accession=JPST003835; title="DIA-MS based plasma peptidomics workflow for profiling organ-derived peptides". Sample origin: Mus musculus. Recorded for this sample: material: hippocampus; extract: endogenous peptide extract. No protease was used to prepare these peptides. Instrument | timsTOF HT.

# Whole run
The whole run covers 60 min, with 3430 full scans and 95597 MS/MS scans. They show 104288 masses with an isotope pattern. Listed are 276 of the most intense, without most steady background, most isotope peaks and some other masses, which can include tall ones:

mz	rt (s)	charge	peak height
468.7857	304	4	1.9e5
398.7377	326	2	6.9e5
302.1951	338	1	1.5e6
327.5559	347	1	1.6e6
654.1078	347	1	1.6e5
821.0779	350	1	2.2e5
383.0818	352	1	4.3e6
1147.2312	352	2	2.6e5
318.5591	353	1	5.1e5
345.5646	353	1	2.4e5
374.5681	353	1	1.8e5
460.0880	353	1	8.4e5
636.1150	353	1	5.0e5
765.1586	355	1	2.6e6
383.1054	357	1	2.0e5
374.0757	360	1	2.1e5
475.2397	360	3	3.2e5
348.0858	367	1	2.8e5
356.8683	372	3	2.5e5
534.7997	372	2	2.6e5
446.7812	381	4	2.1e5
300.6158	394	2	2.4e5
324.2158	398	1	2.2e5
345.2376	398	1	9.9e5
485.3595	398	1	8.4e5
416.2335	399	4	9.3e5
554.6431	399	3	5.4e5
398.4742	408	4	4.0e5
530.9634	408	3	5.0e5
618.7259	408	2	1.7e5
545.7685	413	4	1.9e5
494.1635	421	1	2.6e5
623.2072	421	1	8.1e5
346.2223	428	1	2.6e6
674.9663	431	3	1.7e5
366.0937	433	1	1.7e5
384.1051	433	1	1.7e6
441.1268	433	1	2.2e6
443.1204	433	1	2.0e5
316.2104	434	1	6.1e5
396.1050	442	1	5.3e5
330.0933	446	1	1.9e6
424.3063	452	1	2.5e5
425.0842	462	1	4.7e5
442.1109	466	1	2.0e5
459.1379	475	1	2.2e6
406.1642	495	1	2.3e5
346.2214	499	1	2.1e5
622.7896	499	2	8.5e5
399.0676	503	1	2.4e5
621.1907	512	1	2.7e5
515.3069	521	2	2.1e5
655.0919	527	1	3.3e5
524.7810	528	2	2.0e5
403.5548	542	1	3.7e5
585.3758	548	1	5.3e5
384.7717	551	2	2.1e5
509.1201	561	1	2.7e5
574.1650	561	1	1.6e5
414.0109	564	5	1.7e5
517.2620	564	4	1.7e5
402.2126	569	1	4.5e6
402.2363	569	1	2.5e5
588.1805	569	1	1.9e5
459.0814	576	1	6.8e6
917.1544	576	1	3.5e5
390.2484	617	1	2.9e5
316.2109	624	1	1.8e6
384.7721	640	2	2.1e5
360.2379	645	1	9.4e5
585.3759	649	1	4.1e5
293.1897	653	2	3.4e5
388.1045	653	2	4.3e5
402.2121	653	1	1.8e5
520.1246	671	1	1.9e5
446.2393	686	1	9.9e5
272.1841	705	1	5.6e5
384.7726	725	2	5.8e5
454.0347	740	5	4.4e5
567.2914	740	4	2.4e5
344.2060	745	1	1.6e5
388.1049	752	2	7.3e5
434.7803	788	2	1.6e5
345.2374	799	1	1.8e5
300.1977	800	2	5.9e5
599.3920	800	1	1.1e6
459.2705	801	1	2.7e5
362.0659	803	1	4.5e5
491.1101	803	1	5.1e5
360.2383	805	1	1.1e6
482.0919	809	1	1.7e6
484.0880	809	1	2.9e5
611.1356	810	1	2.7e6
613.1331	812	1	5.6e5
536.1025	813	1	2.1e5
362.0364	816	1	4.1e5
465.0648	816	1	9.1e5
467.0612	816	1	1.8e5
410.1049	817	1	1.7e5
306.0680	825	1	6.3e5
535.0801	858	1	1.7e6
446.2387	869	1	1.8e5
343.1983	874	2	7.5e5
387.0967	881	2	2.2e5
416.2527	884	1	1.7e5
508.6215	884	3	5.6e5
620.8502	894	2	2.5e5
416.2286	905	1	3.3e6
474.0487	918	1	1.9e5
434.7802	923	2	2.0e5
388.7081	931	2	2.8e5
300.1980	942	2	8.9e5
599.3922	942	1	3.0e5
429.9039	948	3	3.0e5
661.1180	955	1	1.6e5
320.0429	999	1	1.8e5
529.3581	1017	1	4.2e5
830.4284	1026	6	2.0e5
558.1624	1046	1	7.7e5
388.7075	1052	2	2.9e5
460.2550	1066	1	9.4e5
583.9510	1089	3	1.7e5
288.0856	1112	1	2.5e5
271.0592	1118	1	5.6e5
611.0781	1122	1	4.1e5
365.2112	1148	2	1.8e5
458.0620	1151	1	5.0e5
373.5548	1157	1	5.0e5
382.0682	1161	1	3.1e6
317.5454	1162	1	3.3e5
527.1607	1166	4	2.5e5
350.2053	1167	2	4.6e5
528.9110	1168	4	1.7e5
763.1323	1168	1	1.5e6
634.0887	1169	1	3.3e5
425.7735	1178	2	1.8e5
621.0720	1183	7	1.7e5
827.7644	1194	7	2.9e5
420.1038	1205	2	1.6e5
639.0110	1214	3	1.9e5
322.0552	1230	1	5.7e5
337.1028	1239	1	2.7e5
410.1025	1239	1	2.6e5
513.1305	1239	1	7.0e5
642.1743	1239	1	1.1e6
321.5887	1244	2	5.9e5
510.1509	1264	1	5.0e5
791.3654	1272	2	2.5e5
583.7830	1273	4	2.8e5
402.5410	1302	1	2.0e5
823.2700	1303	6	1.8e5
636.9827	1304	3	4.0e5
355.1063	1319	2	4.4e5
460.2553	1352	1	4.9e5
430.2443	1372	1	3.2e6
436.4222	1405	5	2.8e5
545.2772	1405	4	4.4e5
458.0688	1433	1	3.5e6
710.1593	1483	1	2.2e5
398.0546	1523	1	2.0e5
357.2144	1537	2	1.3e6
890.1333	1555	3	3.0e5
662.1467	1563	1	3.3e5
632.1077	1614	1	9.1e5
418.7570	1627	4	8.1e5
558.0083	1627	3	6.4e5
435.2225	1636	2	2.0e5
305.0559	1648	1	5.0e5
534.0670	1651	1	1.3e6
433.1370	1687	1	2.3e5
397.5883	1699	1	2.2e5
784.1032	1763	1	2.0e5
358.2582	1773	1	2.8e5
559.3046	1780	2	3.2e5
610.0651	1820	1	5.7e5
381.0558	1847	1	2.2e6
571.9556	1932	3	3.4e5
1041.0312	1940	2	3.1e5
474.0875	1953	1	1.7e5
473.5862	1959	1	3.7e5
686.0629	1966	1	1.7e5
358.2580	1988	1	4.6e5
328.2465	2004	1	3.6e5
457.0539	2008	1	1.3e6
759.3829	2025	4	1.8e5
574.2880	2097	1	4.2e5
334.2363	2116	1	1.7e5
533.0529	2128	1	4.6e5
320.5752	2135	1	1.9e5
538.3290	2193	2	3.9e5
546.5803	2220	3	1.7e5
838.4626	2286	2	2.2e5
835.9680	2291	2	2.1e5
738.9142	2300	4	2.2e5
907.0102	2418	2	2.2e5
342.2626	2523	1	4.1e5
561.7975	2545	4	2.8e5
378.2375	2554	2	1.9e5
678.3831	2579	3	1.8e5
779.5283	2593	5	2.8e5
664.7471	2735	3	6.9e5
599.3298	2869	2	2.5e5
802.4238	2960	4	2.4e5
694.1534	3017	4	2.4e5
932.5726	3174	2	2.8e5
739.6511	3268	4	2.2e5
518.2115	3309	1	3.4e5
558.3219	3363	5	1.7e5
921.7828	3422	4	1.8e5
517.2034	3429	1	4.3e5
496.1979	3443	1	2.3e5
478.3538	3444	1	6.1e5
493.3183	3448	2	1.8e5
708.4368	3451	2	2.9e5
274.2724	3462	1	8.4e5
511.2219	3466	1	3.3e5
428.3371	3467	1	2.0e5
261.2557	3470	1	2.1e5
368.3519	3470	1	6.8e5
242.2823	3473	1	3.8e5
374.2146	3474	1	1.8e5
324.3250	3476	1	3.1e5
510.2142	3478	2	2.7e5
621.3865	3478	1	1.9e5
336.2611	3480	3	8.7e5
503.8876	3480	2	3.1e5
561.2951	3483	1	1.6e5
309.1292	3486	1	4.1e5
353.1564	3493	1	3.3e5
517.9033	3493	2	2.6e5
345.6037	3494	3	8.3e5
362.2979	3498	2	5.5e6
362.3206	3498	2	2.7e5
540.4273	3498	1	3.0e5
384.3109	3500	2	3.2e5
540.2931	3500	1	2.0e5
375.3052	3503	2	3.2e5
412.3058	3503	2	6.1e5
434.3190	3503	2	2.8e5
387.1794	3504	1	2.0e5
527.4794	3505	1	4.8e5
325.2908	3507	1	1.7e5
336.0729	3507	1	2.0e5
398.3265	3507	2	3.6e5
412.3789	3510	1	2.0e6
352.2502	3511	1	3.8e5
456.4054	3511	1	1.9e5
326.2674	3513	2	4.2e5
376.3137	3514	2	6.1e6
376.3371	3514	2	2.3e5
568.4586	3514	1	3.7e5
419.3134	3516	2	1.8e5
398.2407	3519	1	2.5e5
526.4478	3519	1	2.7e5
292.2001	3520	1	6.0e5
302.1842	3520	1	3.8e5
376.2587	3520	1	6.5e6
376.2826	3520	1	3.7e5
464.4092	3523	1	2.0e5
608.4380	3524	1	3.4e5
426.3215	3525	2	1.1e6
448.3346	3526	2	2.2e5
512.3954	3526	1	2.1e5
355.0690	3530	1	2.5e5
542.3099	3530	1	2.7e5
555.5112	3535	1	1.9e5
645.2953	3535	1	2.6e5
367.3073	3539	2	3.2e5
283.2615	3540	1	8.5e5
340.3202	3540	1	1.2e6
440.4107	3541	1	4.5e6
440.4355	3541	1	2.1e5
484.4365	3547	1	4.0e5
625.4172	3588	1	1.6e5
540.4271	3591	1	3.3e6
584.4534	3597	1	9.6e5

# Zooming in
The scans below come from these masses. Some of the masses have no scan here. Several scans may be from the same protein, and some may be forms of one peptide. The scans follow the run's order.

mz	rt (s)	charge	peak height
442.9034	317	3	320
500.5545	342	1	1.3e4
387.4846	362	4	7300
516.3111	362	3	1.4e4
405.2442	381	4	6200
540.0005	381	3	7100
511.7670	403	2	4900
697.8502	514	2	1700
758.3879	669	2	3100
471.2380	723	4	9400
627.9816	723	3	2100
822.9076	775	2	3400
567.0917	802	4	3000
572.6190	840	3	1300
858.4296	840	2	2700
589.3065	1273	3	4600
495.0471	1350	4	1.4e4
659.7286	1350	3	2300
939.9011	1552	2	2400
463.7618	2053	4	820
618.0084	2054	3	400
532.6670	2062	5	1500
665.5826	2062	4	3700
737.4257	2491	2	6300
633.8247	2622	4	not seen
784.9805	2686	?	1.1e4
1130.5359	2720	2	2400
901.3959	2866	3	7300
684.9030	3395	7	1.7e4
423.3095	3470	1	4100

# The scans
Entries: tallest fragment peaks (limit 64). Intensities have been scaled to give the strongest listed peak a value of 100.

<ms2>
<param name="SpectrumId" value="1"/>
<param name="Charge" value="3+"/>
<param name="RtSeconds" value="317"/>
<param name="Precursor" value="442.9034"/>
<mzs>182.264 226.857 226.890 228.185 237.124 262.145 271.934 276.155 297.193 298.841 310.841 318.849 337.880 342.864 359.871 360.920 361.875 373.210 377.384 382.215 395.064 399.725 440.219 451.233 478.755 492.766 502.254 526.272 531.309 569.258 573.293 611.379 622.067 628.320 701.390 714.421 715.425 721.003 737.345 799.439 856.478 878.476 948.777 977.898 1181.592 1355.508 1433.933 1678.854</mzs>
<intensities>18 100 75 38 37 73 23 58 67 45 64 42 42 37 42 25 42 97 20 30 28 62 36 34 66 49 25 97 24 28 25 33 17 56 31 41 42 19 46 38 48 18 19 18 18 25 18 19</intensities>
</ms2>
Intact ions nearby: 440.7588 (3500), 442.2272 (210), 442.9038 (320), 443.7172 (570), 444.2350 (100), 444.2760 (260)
Match: AKEEAPKAEPEK
Reliability: very strong
Protein: Brain acid soluble protein 1 (Basp1, Q91XV3)
Fragment ions: 276.155 -> y2, 297.193 -> int(APK), 373.210 -> y3, 399.725 -> y7++, 440.219 -> b4-H2O, 502.254 -> y4, 526.272 -> b10++, 573.293 -> y5, 628.320 -> y11++, 701.390 -> y6

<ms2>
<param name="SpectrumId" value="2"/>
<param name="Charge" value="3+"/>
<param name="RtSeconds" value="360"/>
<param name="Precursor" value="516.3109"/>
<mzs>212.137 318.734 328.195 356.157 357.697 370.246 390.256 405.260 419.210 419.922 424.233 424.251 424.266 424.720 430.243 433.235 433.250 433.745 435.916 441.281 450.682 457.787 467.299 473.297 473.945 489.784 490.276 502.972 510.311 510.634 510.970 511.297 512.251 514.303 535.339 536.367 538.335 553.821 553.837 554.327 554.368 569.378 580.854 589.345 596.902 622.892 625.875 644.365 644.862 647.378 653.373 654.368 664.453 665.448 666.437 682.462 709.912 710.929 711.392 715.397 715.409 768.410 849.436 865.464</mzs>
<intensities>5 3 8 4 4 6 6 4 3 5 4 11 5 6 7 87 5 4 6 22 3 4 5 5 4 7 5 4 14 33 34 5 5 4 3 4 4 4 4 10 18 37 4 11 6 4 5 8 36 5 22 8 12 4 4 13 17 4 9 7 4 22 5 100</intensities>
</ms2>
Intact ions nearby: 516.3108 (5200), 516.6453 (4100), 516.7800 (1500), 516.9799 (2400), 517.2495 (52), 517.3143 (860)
Match: KIQAKIPGAKRHAE
Reliability: very strong
Protein: Reticulon-1 (Rtn1, Q8K0T0)
Fragment ions: 212.137 -> b4-H2O++, 328.195 -> int(QAK), 356.157 -> y3, 370.246 -> b3, 390.256 -> b7++, 424.233 -> y8-H2O++, 424.251 -> b4-NH3, 424.720 -> y8-NH3++, 433.235 -> y8++, 435.916 -> y12+++, 441.281 -> b4, 489.784 -> y9++, 510.311 -> parent-H2O+++, 510.634 -> parent-NH3+++, 510.970 -> parent-NH3+++ 13C, 512.251 -> y4, 553.821 -> y10++, 569.378 -> b5, 589.345 -> y11++, 644.365 -> y12-H2O++, 644.862 -> y12-NH3++, 647.378 -> int(PGAKRH), 653.373 -> y12++, 664.453 -> b6-H2O, 682.462 -> b6, 709.912 -> y13++, 711.392 -> y6, 768.410 -> y7, 865.464 -> y8

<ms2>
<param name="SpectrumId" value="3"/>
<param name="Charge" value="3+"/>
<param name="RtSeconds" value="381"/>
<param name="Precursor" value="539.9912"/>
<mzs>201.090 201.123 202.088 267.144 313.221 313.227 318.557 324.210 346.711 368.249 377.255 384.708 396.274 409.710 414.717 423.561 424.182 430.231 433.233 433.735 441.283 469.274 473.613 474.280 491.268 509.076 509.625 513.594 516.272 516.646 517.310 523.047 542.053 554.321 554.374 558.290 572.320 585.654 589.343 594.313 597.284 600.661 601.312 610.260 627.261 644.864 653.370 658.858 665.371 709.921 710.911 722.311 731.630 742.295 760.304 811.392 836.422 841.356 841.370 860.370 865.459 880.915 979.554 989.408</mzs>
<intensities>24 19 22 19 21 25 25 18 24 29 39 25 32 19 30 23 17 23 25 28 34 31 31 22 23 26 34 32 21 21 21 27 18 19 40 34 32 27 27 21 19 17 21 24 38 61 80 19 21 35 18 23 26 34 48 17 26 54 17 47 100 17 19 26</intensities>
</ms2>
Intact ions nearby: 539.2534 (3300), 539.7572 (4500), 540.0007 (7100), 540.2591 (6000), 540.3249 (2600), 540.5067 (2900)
Relative to scan 2, the neutral mass is about 71.04 Da heavier. Shared peaks include that scan's y8, y8++, y11++, y12++ and y13++. Shifted by that mass: that scan's b3 to 441.283 (b4 here).
Match: AKIQAKIPGAKRHAE
Reliability: strong
Protein: Reticulon-1 (Rtn1, Q8K0T0)
Fragment ions: 201.090 -> y2-H2O, 313.221 -> b3, 368.249 -> b7-H2O++, 377.255 -> b7++, 384.708 -> y7++, 433.233 -> y8++, 441.283 -> b4, 473.613 -> y13+++, 589.343 -> y11++, 644.864 -> y12-NH3++, 653.370 -> y12++, 709.921 -> y13++, 865.459 -> y8

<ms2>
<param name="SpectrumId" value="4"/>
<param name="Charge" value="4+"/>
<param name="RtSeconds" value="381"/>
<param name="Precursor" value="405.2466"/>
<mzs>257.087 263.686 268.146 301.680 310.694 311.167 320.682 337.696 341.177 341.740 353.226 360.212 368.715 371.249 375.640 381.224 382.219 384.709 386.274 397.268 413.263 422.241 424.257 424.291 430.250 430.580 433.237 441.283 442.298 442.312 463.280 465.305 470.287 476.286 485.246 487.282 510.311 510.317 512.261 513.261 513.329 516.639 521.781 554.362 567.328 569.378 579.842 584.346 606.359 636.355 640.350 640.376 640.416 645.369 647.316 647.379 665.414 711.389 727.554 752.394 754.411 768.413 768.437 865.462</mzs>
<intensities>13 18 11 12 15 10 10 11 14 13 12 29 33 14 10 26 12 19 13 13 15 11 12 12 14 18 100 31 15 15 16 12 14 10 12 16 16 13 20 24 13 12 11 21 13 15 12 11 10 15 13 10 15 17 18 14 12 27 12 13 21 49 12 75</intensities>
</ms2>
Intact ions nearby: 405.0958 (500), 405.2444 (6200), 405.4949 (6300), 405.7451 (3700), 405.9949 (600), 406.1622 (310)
Same neutral mass as scan 3, in a different charge state and at about the same time. The peaks in common include that scan's b4, y7++, y8 and y8++.
Match: AKIQAKIPGAKRHAE
Reliability: very strong
Protein: Reticulon-1 (Rtn1, Q8K0T0)
Fragment ions: 320.682 -> y5++, 384.709 -> y7++, 413.263 -> int(GAKR), 424.257 -> b4-NH3, 433.237 -> y8++, 441.283 -> b4, 510.317 -> int(PGAKR), 512.261 -> y4, 640.350 -> y5, 640.416 -> b6, 647.379 -> int(PGAKRH), 711.389 -> y6, 768.413 -> y7, 865.462 -> y8

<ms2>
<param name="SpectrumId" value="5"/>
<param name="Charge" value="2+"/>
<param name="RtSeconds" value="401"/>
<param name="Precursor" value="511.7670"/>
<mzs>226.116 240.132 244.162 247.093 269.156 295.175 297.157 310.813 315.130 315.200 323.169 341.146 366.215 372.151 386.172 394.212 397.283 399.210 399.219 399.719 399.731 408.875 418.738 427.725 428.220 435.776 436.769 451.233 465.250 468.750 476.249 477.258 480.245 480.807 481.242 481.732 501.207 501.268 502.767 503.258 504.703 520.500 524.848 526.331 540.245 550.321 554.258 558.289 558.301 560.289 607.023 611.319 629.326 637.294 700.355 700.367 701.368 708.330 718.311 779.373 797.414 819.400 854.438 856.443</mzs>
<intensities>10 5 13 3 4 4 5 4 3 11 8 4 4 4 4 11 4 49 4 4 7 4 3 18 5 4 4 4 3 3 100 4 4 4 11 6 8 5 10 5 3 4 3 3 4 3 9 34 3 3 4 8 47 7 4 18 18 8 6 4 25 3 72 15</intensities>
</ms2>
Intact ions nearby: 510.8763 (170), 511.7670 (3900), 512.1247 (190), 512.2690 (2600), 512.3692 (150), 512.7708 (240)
Match: APGPAAGGEAPK
Reliability: very strong
Protein: Brain acid soluble protein 1 (Basp1, Q91XV3)
Fragment ions: 226.116 -> b3, 244.162 -> y2, 295.175 -> a4, 297.157 -> int(GPAA), 315.130 -> int(AGGE), 315.200 -> y3, 323.169 -> b4, 366.215 -> a5, 394.212 -> b5, 399.210 -> y9++, 427.725 -> y10++, 451.233 -> int(PGPAAG), 465.250 -> b6, 476.249 -> y11++, 501.268 -> y5, 502.767 -> parent-H2O++, 503.258 -> parent-NH3++, 558.289 -> y6, 611.319 -> y7-H2O, 629.326 -> y7, 700.367 -> y8, 708.330 -> b9, 779.373 -> b10, 797.414 -> y9, 854.438 -> y10

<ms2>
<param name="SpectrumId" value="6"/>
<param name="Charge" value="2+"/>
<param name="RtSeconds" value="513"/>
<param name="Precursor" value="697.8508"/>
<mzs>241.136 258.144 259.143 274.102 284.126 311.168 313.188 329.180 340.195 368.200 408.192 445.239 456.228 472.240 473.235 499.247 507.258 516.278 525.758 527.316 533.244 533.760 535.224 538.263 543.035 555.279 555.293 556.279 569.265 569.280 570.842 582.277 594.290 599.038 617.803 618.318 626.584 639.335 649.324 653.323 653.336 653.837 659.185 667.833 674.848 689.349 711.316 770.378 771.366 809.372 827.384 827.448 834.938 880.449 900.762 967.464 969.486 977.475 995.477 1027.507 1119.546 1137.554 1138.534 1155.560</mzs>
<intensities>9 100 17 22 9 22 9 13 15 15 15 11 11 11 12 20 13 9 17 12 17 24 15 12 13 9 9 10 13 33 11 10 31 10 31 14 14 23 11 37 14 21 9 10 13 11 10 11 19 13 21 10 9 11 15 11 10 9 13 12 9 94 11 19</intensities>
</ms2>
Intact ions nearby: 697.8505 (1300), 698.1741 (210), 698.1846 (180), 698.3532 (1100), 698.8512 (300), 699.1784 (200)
Match: PAAAGPEAKSDAAPAA
Reliability: very strong
Protein: Brain acid soluble protein 1 (Basp1, Q91XV3)
Fragment ions: 258.144 -> y3, 274.102 -> int(SDA), 284.126 -> int(GPE), 311.168 -> b4, 329.180 -> y4, 533.760 -> b12++, 569.280 -> b13++, 594.290 -> b7, 617.803 -> b14++, 649.324 -> y15++, 653.323 -> b15++, 880.449 -> b10, 977.475 -> b11-H2O, 995.477 -> b11, 1027.507 -> y11, 1119.546 -> b13-H2O, 1137.554 -> b13, 1138.534 -> y13-NH3, 1155.560 -> y13

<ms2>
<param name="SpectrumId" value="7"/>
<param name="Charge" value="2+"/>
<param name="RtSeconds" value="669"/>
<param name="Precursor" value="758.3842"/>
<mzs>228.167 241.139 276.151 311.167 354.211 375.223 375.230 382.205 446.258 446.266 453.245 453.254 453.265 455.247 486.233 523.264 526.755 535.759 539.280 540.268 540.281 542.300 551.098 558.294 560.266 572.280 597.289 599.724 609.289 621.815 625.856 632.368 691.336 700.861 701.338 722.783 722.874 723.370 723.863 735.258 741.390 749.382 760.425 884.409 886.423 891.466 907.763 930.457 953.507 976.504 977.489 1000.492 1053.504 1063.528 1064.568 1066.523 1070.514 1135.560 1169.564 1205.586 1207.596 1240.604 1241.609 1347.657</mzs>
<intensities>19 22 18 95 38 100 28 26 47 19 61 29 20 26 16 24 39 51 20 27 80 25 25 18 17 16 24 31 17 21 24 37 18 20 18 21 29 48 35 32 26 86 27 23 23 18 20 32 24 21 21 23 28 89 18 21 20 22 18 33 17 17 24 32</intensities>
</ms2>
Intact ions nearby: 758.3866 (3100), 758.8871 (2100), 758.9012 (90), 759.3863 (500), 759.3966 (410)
Match: APAAAASSEQSVAVKE
Reliability: very strong
Protein: Brain acid soluble protein 1 (Basp1, Q91XV3)
Fragment ions: 276.151 -> y2, 311.167 -> b4, 354.211 -> a5, 375.223 -> y3, 382.205 -> b5, 446.258 -> y4, 453.245 -> b6, 523.264 -> y10-H2O++, 540.281 -> b7, 609.289 -> b8-H2O, 632.368 -> y6, 722.874 -> y15++, 723.370 -> y15++ 13C, 749.382 -> parent-H2O++, 760.425 -> y7, 884.409 -> b10, 976.504 -> y9, 1053.504 -> b12-NH3, 1063.528 -> y10, 1070.514 -> b12, 1205.586 -> y12, 1240.604 -> b14, 1241.609 -> b14 13C, 1347.657 -> y14

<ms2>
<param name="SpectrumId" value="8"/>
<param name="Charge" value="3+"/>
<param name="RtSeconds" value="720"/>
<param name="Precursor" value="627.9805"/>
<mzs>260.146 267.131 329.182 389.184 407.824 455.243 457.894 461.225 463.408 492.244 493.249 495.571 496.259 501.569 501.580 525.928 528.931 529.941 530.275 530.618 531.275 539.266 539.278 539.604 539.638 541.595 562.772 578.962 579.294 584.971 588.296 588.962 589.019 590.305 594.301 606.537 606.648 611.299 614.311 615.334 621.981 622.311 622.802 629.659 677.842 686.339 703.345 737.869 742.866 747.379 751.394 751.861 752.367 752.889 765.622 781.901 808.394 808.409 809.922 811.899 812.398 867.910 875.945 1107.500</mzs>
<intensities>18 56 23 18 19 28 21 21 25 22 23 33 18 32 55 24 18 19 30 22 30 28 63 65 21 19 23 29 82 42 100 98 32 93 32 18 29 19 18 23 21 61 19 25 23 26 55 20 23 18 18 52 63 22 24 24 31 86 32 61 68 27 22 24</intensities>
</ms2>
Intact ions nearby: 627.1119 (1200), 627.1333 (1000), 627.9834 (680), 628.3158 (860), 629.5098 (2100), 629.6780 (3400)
Match: MKEAKDARYTNGHLFT
Reliability: strong
Protein: Rho guanine nucleotide exchange factor 2 (Arhgef2, Q60875)
Fragment ions: 260.146 -> b2, 267.131 -> y2, 329.182 -> int(KEA), 389.184 -> b3, 455.243 -> int(GHLF), 590.305 -> y10++, 621.981 -> parent-H2O+++, 622.311 -> parent-NH3+++, 703.345 -> b6, 742.866 -> b13-H2O++, 747.379 -> y13++, 751.861 -> b13++, 752.367 -> b13++ 13C, 808.409 -> b14++, 811.899 -> y14++, 812.398 -> y14++ 13C, 875.945 -> y15++

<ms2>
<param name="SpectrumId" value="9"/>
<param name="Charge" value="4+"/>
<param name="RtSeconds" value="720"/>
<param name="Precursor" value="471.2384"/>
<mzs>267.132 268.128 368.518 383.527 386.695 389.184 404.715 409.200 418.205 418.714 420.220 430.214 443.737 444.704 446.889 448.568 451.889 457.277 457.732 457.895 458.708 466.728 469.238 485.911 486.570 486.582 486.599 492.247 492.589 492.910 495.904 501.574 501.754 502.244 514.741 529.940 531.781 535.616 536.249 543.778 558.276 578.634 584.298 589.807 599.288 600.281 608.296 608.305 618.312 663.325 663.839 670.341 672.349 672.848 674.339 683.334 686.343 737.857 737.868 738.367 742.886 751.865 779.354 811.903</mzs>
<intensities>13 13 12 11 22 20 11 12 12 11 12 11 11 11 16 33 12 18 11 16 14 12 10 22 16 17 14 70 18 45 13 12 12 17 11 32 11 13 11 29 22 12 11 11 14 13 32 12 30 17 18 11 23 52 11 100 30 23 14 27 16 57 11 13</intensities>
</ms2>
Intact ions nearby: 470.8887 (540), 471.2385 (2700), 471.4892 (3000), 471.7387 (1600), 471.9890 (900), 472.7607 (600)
Same neutral mass as scan 8, in a different charge state and at about the same time. Shared peaks include that scan's b3, b13++, y2 and y14++.
Match: MKEAKDARYTNGHLFT
Reliability: strong
Protein: Rho guanine nucleotide exchange factor 2 (Arhgef2, Q60875)
Fragment ions: 267.132 -> y2, 389.184 -> b3, 457.277 -> int(KEAK), 466.728 -> parent-H2O++++, 501.574 -> b13+++, 584.298 -> y15+++, 670.341 -> y6-H2O, 674.339 -> b12-H2O++, 683.334 -> b12++, 738.367 -> y13-H2O++, 751.865 -> b13++, 811.903 -> y14++

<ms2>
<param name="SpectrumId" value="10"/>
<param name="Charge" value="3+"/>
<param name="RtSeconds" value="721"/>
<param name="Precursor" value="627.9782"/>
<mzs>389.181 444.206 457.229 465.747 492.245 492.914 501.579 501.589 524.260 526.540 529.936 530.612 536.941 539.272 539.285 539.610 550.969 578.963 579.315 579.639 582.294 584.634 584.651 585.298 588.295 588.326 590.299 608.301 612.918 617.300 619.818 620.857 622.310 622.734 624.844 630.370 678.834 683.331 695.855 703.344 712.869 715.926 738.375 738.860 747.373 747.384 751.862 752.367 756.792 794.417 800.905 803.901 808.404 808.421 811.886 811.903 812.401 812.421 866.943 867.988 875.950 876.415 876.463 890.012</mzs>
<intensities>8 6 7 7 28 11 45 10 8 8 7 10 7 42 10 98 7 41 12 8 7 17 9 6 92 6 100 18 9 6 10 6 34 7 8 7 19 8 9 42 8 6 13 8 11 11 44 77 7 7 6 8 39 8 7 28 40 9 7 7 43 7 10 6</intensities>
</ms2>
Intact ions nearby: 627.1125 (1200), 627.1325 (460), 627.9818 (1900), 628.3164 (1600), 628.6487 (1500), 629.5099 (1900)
Same precursor as scan 8 and at about the same time. The peaks in common include that scan's b3, b6, b13++, b14++, y10++, y13++, y14++ and y15++.
Match: MKEAKDARYTNGHLFT
Reliability: very strong
Protein: Rho guanine nucleotide exchange factor 2 (Arhgef2, Q60875)
Fragment ions: 389.181 -> b3, 444.206 -> int(EAKD), 457.229 -> b8-NH3++, 465.747 -> b8++, 588.326 -> b5, 590.299 -> y10++, 622.310 -> parent-NH3+++, 683.331 -> b12++, 703.344 -> b6, 738.375 -> y13-H2O++, 738.860 -> y13-NH3++, 747.373 -> y13++, 751.862 -> b13++, 752.367 -> b13++ 13C, 808.404 -> b14++, 811.903 -> y14++, 812.401 -> y14++ 13C, 866.943 -> y15-H2O++, 875.950 -> y15++

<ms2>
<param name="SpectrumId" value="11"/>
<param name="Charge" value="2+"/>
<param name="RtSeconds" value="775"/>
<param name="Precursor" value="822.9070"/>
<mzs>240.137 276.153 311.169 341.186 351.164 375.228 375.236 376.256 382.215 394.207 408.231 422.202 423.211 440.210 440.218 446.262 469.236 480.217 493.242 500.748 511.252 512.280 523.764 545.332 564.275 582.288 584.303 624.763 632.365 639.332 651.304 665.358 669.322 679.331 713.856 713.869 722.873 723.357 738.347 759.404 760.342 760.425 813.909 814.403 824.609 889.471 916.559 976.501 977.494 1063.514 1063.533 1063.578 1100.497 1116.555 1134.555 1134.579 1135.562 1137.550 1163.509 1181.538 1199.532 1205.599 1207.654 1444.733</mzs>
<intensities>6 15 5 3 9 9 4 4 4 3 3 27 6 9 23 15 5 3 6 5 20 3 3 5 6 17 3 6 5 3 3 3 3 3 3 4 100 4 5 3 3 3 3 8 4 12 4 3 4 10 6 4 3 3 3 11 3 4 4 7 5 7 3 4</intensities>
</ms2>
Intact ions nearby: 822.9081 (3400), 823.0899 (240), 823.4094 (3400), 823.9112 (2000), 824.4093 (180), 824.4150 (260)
Relative to scan 7, this peptide measures about 129.05 Da heavier. Recurring here: that scan's y3, y4, y6, y7, y9, y10, y12 and y15++. Shifted by that mass: scan 7's b4 to 440.218 (b5 here), b5 to 511.252 (b6 here), b6 to 582.288 (b7 here), b7 to 669.322 (b8 here).
Match: EAPAAAASSEQSVAVKE
Reliability: very strong
Protein: Brain acid soluble protein 1 (Basp1, Q91XV3)
Fragment ions: 240.137 -> int(APA), 276.153 -> y2, 351.164 -> b4-H2O, 375.228 -> y3, 422.202 -> b5-H2O, 440.218 -> b5, 446.262 -> y4, 493.242 -> b6-H2O, 511.252 -> b6, 523.764 -> y10-NH3++, 545.332 -> y5, 564.275 -> b7-H2O, 582.288 -> b7, 632.365 -> y6, 651.304 -> b8-H2O, 669.322 -> b8, 713.869 -> y15-H2O++, 722.873 -> y15++, 738.347 -> b9-H2O, 760.425 -> y7, 813.909 -> parent-H2O++, 814.403 -> parent-NH3++, 889.471 -> y8, 976.501 -> y9, 1063.533 -> y10, 1100.497 -> b12, 1116.555 -> y11-H2O, 1134.555 -> y11, 1135.562 -> y11 13C, 1181.538 -> b13-H2O, 1199.532 -> b13, 1205.599 -> y12, 1444.733 -> y15

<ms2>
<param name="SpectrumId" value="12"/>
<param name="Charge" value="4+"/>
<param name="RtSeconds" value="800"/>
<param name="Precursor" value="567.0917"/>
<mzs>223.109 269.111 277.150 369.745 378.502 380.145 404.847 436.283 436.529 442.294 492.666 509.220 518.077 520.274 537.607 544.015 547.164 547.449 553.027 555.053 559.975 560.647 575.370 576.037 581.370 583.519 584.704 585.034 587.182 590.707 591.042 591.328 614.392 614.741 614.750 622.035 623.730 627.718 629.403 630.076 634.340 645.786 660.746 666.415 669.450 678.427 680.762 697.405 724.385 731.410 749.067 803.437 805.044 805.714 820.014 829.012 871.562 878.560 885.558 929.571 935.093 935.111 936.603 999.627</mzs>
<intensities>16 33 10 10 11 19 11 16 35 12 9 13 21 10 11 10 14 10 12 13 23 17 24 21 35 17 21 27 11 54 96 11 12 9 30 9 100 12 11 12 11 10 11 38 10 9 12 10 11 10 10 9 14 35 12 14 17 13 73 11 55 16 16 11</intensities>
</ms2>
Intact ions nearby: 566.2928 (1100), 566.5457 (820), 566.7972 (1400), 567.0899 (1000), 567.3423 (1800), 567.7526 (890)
Match: AKRKGKTLTSKRLTSLVQSY
Reliability: strong
Protein: Regulator of G-protein signaling 7 (Rgs7, O54829)
Fragment ions: 269.111 -> y2, 380.145 -> y3-NH3, 442.294 -> b8++, 590.707 -> b16+++, 591.042 -> b16+++ 13C, 623.730 -> b17+++, 666.415 -> b18+++, 669.450 -> b6, 678.427 -> b12++, 820.014 -> b15-H2O++, 829.012 -> b15++, 885.558 -> b16++, 935.093 -> b17++

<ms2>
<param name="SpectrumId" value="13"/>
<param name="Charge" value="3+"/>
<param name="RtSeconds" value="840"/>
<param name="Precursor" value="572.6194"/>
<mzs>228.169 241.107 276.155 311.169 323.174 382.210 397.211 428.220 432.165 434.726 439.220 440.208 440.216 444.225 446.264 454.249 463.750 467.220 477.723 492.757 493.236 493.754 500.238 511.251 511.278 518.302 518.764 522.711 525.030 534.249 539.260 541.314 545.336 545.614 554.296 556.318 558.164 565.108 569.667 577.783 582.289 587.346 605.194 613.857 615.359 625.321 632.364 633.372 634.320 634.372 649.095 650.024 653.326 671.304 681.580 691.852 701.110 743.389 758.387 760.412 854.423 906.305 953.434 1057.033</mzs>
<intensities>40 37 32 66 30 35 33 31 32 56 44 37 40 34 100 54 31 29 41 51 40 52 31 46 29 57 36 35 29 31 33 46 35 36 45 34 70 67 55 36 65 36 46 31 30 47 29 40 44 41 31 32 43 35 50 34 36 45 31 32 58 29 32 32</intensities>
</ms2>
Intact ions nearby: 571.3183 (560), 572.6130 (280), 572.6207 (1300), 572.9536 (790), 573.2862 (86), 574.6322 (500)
Against scan 11, this peptide measures about 71.04 Da heavier. The peaks in common include scan 11's y2, y4, y5, y6 and y7. Shifted by that mass, divided by the ion's charge: that scan's b5 to 511.251 (b6 here), b6 to 582.289 (b7 here), b7 to 653.326 (b8 here), y15++ to 758.387 (y16++ here).
Match: AEAPAAAASSEQSVAVKE
Reliability: very strong
Protein: Brain acid soluble protein 1 (Basp1, Q91XV3)
Fragment ions: 276.155 -> y2, 311.169 -> int(APAA), 382.210 -> int(PAAAA), 440.216 -> b5, 446.264 -> y4, 493.236 -> b6-H2O, 511.251 -> b6, 545.336 -> y5, 554.296 -> a7, 582.289 -> b7, 632.364 -> y6, 653.326 -> b8, 743.389 -> y7-NH3, 758.387 -> y16++, 760.412 -> y7

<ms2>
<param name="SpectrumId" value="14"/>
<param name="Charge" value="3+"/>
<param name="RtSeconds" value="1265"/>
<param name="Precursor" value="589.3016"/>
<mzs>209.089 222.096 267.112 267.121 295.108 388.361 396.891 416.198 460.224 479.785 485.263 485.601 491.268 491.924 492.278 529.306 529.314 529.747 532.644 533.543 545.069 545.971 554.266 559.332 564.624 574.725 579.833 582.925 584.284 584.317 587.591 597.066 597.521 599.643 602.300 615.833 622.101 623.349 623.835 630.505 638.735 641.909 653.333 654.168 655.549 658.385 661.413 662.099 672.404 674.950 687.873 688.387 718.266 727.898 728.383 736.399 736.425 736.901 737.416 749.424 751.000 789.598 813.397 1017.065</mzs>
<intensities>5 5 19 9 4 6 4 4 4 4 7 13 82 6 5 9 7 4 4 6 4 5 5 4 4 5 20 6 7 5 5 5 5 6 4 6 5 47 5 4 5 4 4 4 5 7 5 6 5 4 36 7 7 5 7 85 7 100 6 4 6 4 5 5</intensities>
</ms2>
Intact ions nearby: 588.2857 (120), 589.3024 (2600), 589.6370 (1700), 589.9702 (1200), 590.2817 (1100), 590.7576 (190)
Match: MYPESTTGSPARLSLR
Reliability: strong
Protein: Voltage-gated potassium channel subunit beta-2 (Kcnab2, P62482)
Fragment ions: 267.112 -> a2, 295.108 -> b2, 491.268 -> y14+++, 529.306 -> y10++, 579.833 -> y11++, 623.349 -> y12++, 687.873 -> y13++, 736.399 -> y14++, 736.901 -> y14++ 13C

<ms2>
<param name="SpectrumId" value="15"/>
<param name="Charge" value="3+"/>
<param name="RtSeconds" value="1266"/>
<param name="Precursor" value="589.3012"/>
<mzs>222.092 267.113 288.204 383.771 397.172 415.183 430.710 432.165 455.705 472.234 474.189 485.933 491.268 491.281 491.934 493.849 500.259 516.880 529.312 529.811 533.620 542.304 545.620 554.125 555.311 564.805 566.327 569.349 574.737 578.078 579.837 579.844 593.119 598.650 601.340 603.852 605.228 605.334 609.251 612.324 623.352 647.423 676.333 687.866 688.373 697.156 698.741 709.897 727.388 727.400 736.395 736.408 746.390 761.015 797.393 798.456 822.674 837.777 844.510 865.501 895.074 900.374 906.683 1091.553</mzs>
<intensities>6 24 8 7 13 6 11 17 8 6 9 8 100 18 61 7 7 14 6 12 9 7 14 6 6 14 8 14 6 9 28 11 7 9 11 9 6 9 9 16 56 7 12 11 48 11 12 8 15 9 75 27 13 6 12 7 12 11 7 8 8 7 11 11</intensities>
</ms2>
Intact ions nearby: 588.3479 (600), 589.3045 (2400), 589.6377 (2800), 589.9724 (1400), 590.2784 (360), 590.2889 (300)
The same precursor as scan 14 and at about the same time. Recurring here: that scan's y10++, y11++, y12++, y13++, y14++ and y14+++.
Match: MYPESTTGSPARLSLR
Reliability: strong
Protein: Voltage-gated potassium channel subunit beta-2 (Kcnab2, P62482)
Fragment ions: 267.113 -> a2, 288.204 -> y2, 415.183 -> int(PEST), 491.268 -> y14+++, 529.312 -> y10++, 545.620 -> y15+++, 579.837 -> y11++, 623.352 -> y12++, 687.866 -> y13++, 727.388 -> y14-H2O++, 736.395 -> y14++

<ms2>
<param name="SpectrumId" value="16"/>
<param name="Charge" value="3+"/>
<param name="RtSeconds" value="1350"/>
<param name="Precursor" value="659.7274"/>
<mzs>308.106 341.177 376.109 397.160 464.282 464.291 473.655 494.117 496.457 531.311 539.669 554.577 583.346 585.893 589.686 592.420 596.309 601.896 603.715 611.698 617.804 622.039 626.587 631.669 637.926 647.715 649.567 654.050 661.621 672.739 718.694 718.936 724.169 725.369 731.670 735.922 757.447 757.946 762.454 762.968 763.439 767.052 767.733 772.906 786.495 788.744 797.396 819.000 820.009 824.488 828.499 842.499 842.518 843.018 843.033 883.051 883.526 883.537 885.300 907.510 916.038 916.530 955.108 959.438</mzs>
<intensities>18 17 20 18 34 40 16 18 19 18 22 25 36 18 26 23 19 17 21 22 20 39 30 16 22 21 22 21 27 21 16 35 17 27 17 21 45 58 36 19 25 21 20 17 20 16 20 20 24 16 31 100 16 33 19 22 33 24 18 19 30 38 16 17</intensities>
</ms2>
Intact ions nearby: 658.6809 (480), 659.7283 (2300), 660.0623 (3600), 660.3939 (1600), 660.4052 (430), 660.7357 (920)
Match: (ac)-AVQISKKRKFVADGIFK
Reliability: strong
Protein: Small ribosomal subunit protein uS3 (Rps3, P62908)
Fragment ions: 341.177 -> b3, 464.291 -> y4, 654.050 -> parent-NH3+++, 718.936 -> y12++, 757.447 -> b13++, 757.946 -> b13++ 13C, 762.454 -> y13++, 819.000 -> y14++, 842.499 -> b15++, 907.510 -> b16-NH3++, 916.038 -> b16++

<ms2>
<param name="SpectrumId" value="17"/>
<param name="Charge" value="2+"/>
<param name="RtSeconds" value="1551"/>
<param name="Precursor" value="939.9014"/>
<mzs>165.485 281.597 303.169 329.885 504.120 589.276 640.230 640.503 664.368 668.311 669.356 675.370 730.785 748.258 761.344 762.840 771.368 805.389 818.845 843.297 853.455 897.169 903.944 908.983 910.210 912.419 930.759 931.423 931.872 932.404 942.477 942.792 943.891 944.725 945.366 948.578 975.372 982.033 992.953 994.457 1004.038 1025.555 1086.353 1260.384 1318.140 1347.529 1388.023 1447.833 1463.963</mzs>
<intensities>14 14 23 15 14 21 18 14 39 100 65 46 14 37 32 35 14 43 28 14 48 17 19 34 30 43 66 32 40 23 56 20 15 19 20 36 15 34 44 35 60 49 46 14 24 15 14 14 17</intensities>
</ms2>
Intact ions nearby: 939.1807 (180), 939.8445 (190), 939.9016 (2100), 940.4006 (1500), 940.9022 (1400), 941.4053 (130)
Match: none found

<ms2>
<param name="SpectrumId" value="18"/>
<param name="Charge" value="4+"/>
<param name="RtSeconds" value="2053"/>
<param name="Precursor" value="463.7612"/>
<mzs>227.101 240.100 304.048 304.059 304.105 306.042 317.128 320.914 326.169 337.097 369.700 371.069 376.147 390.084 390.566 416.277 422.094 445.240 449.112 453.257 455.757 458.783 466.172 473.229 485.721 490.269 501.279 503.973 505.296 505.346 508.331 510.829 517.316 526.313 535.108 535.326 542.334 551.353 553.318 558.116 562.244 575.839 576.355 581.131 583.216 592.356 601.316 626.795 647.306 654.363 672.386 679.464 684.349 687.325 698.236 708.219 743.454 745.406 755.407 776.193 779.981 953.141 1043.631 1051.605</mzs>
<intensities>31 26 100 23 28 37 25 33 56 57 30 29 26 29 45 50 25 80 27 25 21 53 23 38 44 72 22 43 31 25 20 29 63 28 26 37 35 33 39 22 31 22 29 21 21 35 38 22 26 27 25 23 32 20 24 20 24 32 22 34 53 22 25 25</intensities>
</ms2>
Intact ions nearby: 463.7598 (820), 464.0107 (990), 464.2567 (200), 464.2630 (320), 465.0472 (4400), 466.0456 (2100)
Match: PEVFQTVSDGLKKLYK
Reliability: strong
Protein: EH domain-containing protein 3 (Ehd3, Q9QXY6)
Fragment ions: 227.101 -> b2, 326.169 -> b3, 445.240 -> a4, 473.229 -> b4, 526.313 -> y9++, 551.353 -> y4, 575.839 -> y10++, 755.407 -> y13-NH3++, 1051.605 -> y9

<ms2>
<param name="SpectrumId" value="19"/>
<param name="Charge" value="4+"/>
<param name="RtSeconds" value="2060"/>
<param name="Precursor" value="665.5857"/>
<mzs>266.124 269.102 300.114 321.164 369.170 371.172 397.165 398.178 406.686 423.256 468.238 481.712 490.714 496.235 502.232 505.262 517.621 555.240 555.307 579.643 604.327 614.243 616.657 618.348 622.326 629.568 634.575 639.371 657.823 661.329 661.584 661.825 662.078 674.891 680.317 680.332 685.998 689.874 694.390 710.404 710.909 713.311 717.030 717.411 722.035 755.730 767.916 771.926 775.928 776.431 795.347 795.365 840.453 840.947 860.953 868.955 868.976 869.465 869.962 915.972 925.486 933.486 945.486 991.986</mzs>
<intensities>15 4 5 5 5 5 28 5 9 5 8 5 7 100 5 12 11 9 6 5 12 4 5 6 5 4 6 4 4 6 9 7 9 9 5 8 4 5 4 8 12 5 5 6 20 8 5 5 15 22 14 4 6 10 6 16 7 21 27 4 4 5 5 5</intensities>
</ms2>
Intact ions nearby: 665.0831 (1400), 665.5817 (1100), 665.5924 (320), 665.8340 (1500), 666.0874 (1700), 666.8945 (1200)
Match: AGHMVPSDQGEMALKMMKLVTKQE
Reliability: very strong
Protein: Retinoid-inducible serine carboxypeptidase (Scpep1, Q920A5)
Fragment ions: 266.124 -> b3, 369.170 -> a4, 397.165 -> b4, 398.178 -> b8++, 423.256 -> y7++, 468.238 -> a5, 481.712 -> b10-H2O++, 490.714 -> b10++, 496.235 -> b5, 505.262 -> y4, 517.621 -> y13+++, 555.240 -> b11++, 579.643 -> y15+++, 604.327 -> y5, 614.243 -> int(PSDQGE), 618.348 -> y10++, 622.326 -> y16+++, 661.329 -> parent-NH3++++, 661.584 -> parent-NH3++++ 13C, 674.891 -> y11++, 680.317 -> b7, 685.998 -> b19+++, 710.404 -> y12++, 710.909 -> y12++ 13C, 717.411 -> y6, 722.035 -> y19+++, 775.928 -> y13++, 776.431 -> y13++ 13C, 795.347 -> b8, 840.453 -> y14++, 840.947 -> y14++ 13C, 868.955 -> y15++

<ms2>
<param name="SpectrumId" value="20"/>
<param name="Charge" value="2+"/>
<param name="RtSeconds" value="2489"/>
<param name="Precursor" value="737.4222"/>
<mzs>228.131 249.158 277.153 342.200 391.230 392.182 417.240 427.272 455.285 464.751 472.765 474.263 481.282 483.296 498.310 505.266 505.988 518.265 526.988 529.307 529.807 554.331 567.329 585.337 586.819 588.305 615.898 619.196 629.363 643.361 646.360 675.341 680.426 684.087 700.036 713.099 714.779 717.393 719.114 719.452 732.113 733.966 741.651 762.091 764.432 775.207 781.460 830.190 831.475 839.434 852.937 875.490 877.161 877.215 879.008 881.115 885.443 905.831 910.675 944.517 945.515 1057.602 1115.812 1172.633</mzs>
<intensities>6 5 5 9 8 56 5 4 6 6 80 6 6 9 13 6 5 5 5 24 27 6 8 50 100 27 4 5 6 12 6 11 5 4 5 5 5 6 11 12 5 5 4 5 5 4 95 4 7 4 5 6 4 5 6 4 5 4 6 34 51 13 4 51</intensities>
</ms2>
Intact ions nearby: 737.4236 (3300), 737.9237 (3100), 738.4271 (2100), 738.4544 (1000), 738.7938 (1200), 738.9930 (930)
Match: NLAKASPVYLDILG
Reliability: very strong
Protein: BDNF/NT-3 growth factors receptor (Ntrk2, P15209)
Fragment ions: 228.131 -> b2, 249.158 -> int(YL-CO), 277.153 -> int(YL), 342.200 -> int(LDI), 391.230 -> b8++, 392.182 -> int(YLD), 417.240 -> y4, 427.272 -> b4, 455.285 -> int(LDIL), 472.765 -> b9++, 481.282 -> b5-NH3, 498.310 -> b5, 505.266 -> int(YLDI), 529.307 -> b10++, 529.807 -> b10++ 13C, 567.329 -> b6-H2O, 585.337 -> b6, 586.819 -> b11++, 588.305 -> int(PVYLD), 643.361 -> b12++, 764.432 -> b8-NH3, 781.460 -> b8, 944.517 -> b9, 1057.602 -> b10, 1172.633 -> b11

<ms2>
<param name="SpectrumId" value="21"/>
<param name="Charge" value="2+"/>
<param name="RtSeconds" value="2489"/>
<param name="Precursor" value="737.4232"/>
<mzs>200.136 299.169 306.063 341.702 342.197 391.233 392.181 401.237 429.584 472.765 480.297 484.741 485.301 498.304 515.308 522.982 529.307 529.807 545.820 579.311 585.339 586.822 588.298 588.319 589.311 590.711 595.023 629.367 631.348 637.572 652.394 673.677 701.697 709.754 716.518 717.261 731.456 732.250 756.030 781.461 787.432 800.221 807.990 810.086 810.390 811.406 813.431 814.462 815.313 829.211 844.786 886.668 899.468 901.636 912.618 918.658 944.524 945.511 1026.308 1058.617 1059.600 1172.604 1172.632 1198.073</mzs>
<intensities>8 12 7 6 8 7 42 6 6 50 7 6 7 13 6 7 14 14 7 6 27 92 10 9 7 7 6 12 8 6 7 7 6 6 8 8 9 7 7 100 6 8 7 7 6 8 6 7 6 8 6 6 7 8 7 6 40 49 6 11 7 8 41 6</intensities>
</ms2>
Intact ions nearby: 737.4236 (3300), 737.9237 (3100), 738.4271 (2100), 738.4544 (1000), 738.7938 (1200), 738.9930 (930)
Same precursor as scan 20 and at about the same time. Recurring here: scan 20's b6, b8, b8++, b9, b9++, b10++, b11 and b11++.
Match: NLAKASPVYLDILG
Reliability: very strong
Protein: BDNF/NT-3 growth factors receptor (Ntrk2, P15209)
Fragment ions: 299.169 -> b3, 341.702 -> b7++, 391.233 -> b8++, 392.181 -> int(YLD), 472.765 -> b9++, 480.297 -> b5-H2O, 498.304 -> b5, 529.307 -> b10++, 529.807 -> b10++ 13C, 585.339 -> b6, 586.822 -> b11++, 781.461 -> b8, 944.524 -> b9, 1172.632 -> b11

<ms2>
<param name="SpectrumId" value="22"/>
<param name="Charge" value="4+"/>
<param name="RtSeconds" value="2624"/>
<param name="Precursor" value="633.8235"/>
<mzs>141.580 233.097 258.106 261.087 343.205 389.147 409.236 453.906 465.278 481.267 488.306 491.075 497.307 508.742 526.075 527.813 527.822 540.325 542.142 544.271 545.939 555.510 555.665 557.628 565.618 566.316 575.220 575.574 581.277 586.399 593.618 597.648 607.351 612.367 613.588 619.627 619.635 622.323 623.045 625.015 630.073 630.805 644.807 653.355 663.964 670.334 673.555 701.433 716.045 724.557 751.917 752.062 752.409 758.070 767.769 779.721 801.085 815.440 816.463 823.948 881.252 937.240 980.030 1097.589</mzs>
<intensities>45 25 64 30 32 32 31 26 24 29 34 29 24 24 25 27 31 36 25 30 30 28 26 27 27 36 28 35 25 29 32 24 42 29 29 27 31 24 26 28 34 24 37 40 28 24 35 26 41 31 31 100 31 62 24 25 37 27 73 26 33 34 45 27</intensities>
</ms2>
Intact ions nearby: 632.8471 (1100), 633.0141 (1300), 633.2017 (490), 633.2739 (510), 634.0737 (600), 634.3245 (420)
Match: MEQWSQLKEQISDIDDAVRKL
Reliability: very strong
Protein: Activated RNA polymerase II transcriptional coactivator p15 (Sub1, P11031)
Fragment ions: 233.097 -> a2, 261.087 -> b2, 389.147 -> b3, 465.278 -> y8++, 575.220 -> b4, 586.399 -> y5, 644.807 -> b10++, 653.355 -> y17+++, 701.433 -> y6, 758.070 -> y19+++, 801.085 -> y20+++, 815.440 -> y14++, 816.463 -> y7

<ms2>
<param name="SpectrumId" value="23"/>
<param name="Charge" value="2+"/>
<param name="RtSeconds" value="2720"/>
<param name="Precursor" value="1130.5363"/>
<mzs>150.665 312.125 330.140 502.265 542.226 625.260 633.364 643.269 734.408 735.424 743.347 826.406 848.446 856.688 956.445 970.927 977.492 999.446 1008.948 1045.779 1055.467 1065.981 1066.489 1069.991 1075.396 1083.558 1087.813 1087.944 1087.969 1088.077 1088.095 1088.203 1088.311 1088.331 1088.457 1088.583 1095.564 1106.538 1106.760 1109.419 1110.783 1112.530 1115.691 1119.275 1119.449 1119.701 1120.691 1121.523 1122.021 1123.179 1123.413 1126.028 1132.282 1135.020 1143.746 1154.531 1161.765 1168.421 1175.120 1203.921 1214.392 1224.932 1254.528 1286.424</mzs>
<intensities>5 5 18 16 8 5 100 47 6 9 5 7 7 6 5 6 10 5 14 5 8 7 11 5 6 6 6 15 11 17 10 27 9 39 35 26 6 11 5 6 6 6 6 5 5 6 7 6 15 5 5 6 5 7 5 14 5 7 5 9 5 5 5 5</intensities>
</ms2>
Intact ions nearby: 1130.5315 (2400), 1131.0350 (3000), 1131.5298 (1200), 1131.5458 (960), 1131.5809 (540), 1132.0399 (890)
Match: NSQPDTPTDVVEENTPSFGIL
Reliability: strong
Protein: Tachykinin-3 (Tac3, P55099)
Fragment ions: 312.125 -> b3-H2O, 330.140 -> b3, 502.265 -> int(PSFGI), 542.226 -> b5, 625.260 -> b6-H2O, 633.364 -> y6, 643.269 -> b6, 734.408 -> y7, 848.446 -> y8, 977.492 -> y9, 1055.467 -> b10, 1106.538 -> y10, 1121.523 -> parent-H2O++, 1122.021 -> parent-NH3++, 1154.531 -> b11

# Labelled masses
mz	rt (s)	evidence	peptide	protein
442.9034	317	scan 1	AKEEAPKAEPEK	Basp1
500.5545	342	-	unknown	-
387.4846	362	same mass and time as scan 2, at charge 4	KIQAKIPGAKRHAE	Rtn1
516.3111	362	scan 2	KIQAKIPGAKRHAE	Rtn1
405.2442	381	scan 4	AKIQAKIPGAKRHAE	Rtn1
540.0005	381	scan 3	AKIQAKIPGAKRHAE	Rtn1
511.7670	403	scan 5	APGPAAGGEAPK	Basp1
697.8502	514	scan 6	PAAAGPEAKSDAAPAA	Basp1
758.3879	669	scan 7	APAAAASSEQSVAVKE	Basp1
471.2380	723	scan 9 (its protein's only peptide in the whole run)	MKEAKDARYTNGHLFT	Arhgef2 (rests on one peptide)
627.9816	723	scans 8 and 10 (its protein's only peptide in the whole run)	MKEAKDARYTNGHLFT	Arhgef2 (rests on one peptide)
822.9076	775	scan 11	EAPAAAASSEQSVAVKE	Basp1
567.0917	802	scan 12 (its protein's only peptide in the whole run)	AKRKGKTLTSKRLTSLVQSY	Rgs7 (rests on one peptide)
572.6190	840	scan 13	AEAPAAAASSEQSVAVKE	Basp1
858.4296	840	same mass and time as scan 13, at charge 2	AEAPAAAASSEQSVAVKE	Basp1
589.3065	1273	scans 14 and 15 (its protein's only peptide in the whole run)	MYPESTTGSPARLSLR	Kcnab2 (rests on one peptide)
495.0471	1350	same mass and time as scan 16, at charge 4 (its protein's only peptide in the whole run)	(ac)-AVQISKKRKFVADGIFK	Rps3 (rests on one peptide)
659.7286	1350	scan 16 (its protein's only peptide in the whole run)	(ac)-AVQISKKRKFVADGIFK	Rps3 (rests on one peptide)
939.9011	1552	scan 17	unknown	-
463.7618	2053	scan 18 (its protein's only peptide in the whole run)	PEVFQTVSDGLKKLYK	Ehd3 (rests on one peptide)
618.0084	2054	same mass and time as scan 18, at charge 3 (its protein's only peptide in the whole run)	PEVFQTVSDGLKKLYK	Ehd3 (rests on one peptide)
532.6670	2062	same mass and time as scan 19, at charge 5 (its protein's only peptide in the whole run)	AGHMVPSDQGEMALKMMKLVTKQE	Scpep1 (rests on one peptide)
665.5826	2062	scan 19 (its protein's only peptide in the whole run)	AGHMVPSDQGEMALKMMKLVTKQE	Scpep1 (rests on one peptide)
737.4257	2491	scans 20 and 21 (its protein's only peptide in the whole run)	NLAKASPVYLDILG	Ntrk2 (rests on one peptide)
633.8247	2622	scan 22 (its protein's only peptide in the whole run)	MEQWSQLKEQISDIDDAVRKL	Sub1 (rests on one peptide)
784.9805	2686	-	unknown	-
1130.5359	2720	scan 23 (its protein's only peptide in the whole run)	NSQPDTPTDVVEENTPSFGIL	Tac3 (rests on one peptide)
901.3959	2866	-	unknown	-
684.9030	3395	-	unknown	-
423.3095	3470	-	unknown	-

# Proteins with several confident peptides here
- Scans 1, 5, 6, 7, 11 and 13: 6 peptides of Brain acid soluble protein 1 (Basp1, Q91XV3). These scans cover residues 80-91, 112-123, 151-166 and 209-226 of its 226 residues.
- Scans 2, 3 and 4: 2 peptides of Reticulon-1 (Rtn1, Q8K0T0). These scans cover residues 766-780 of its 780 residues.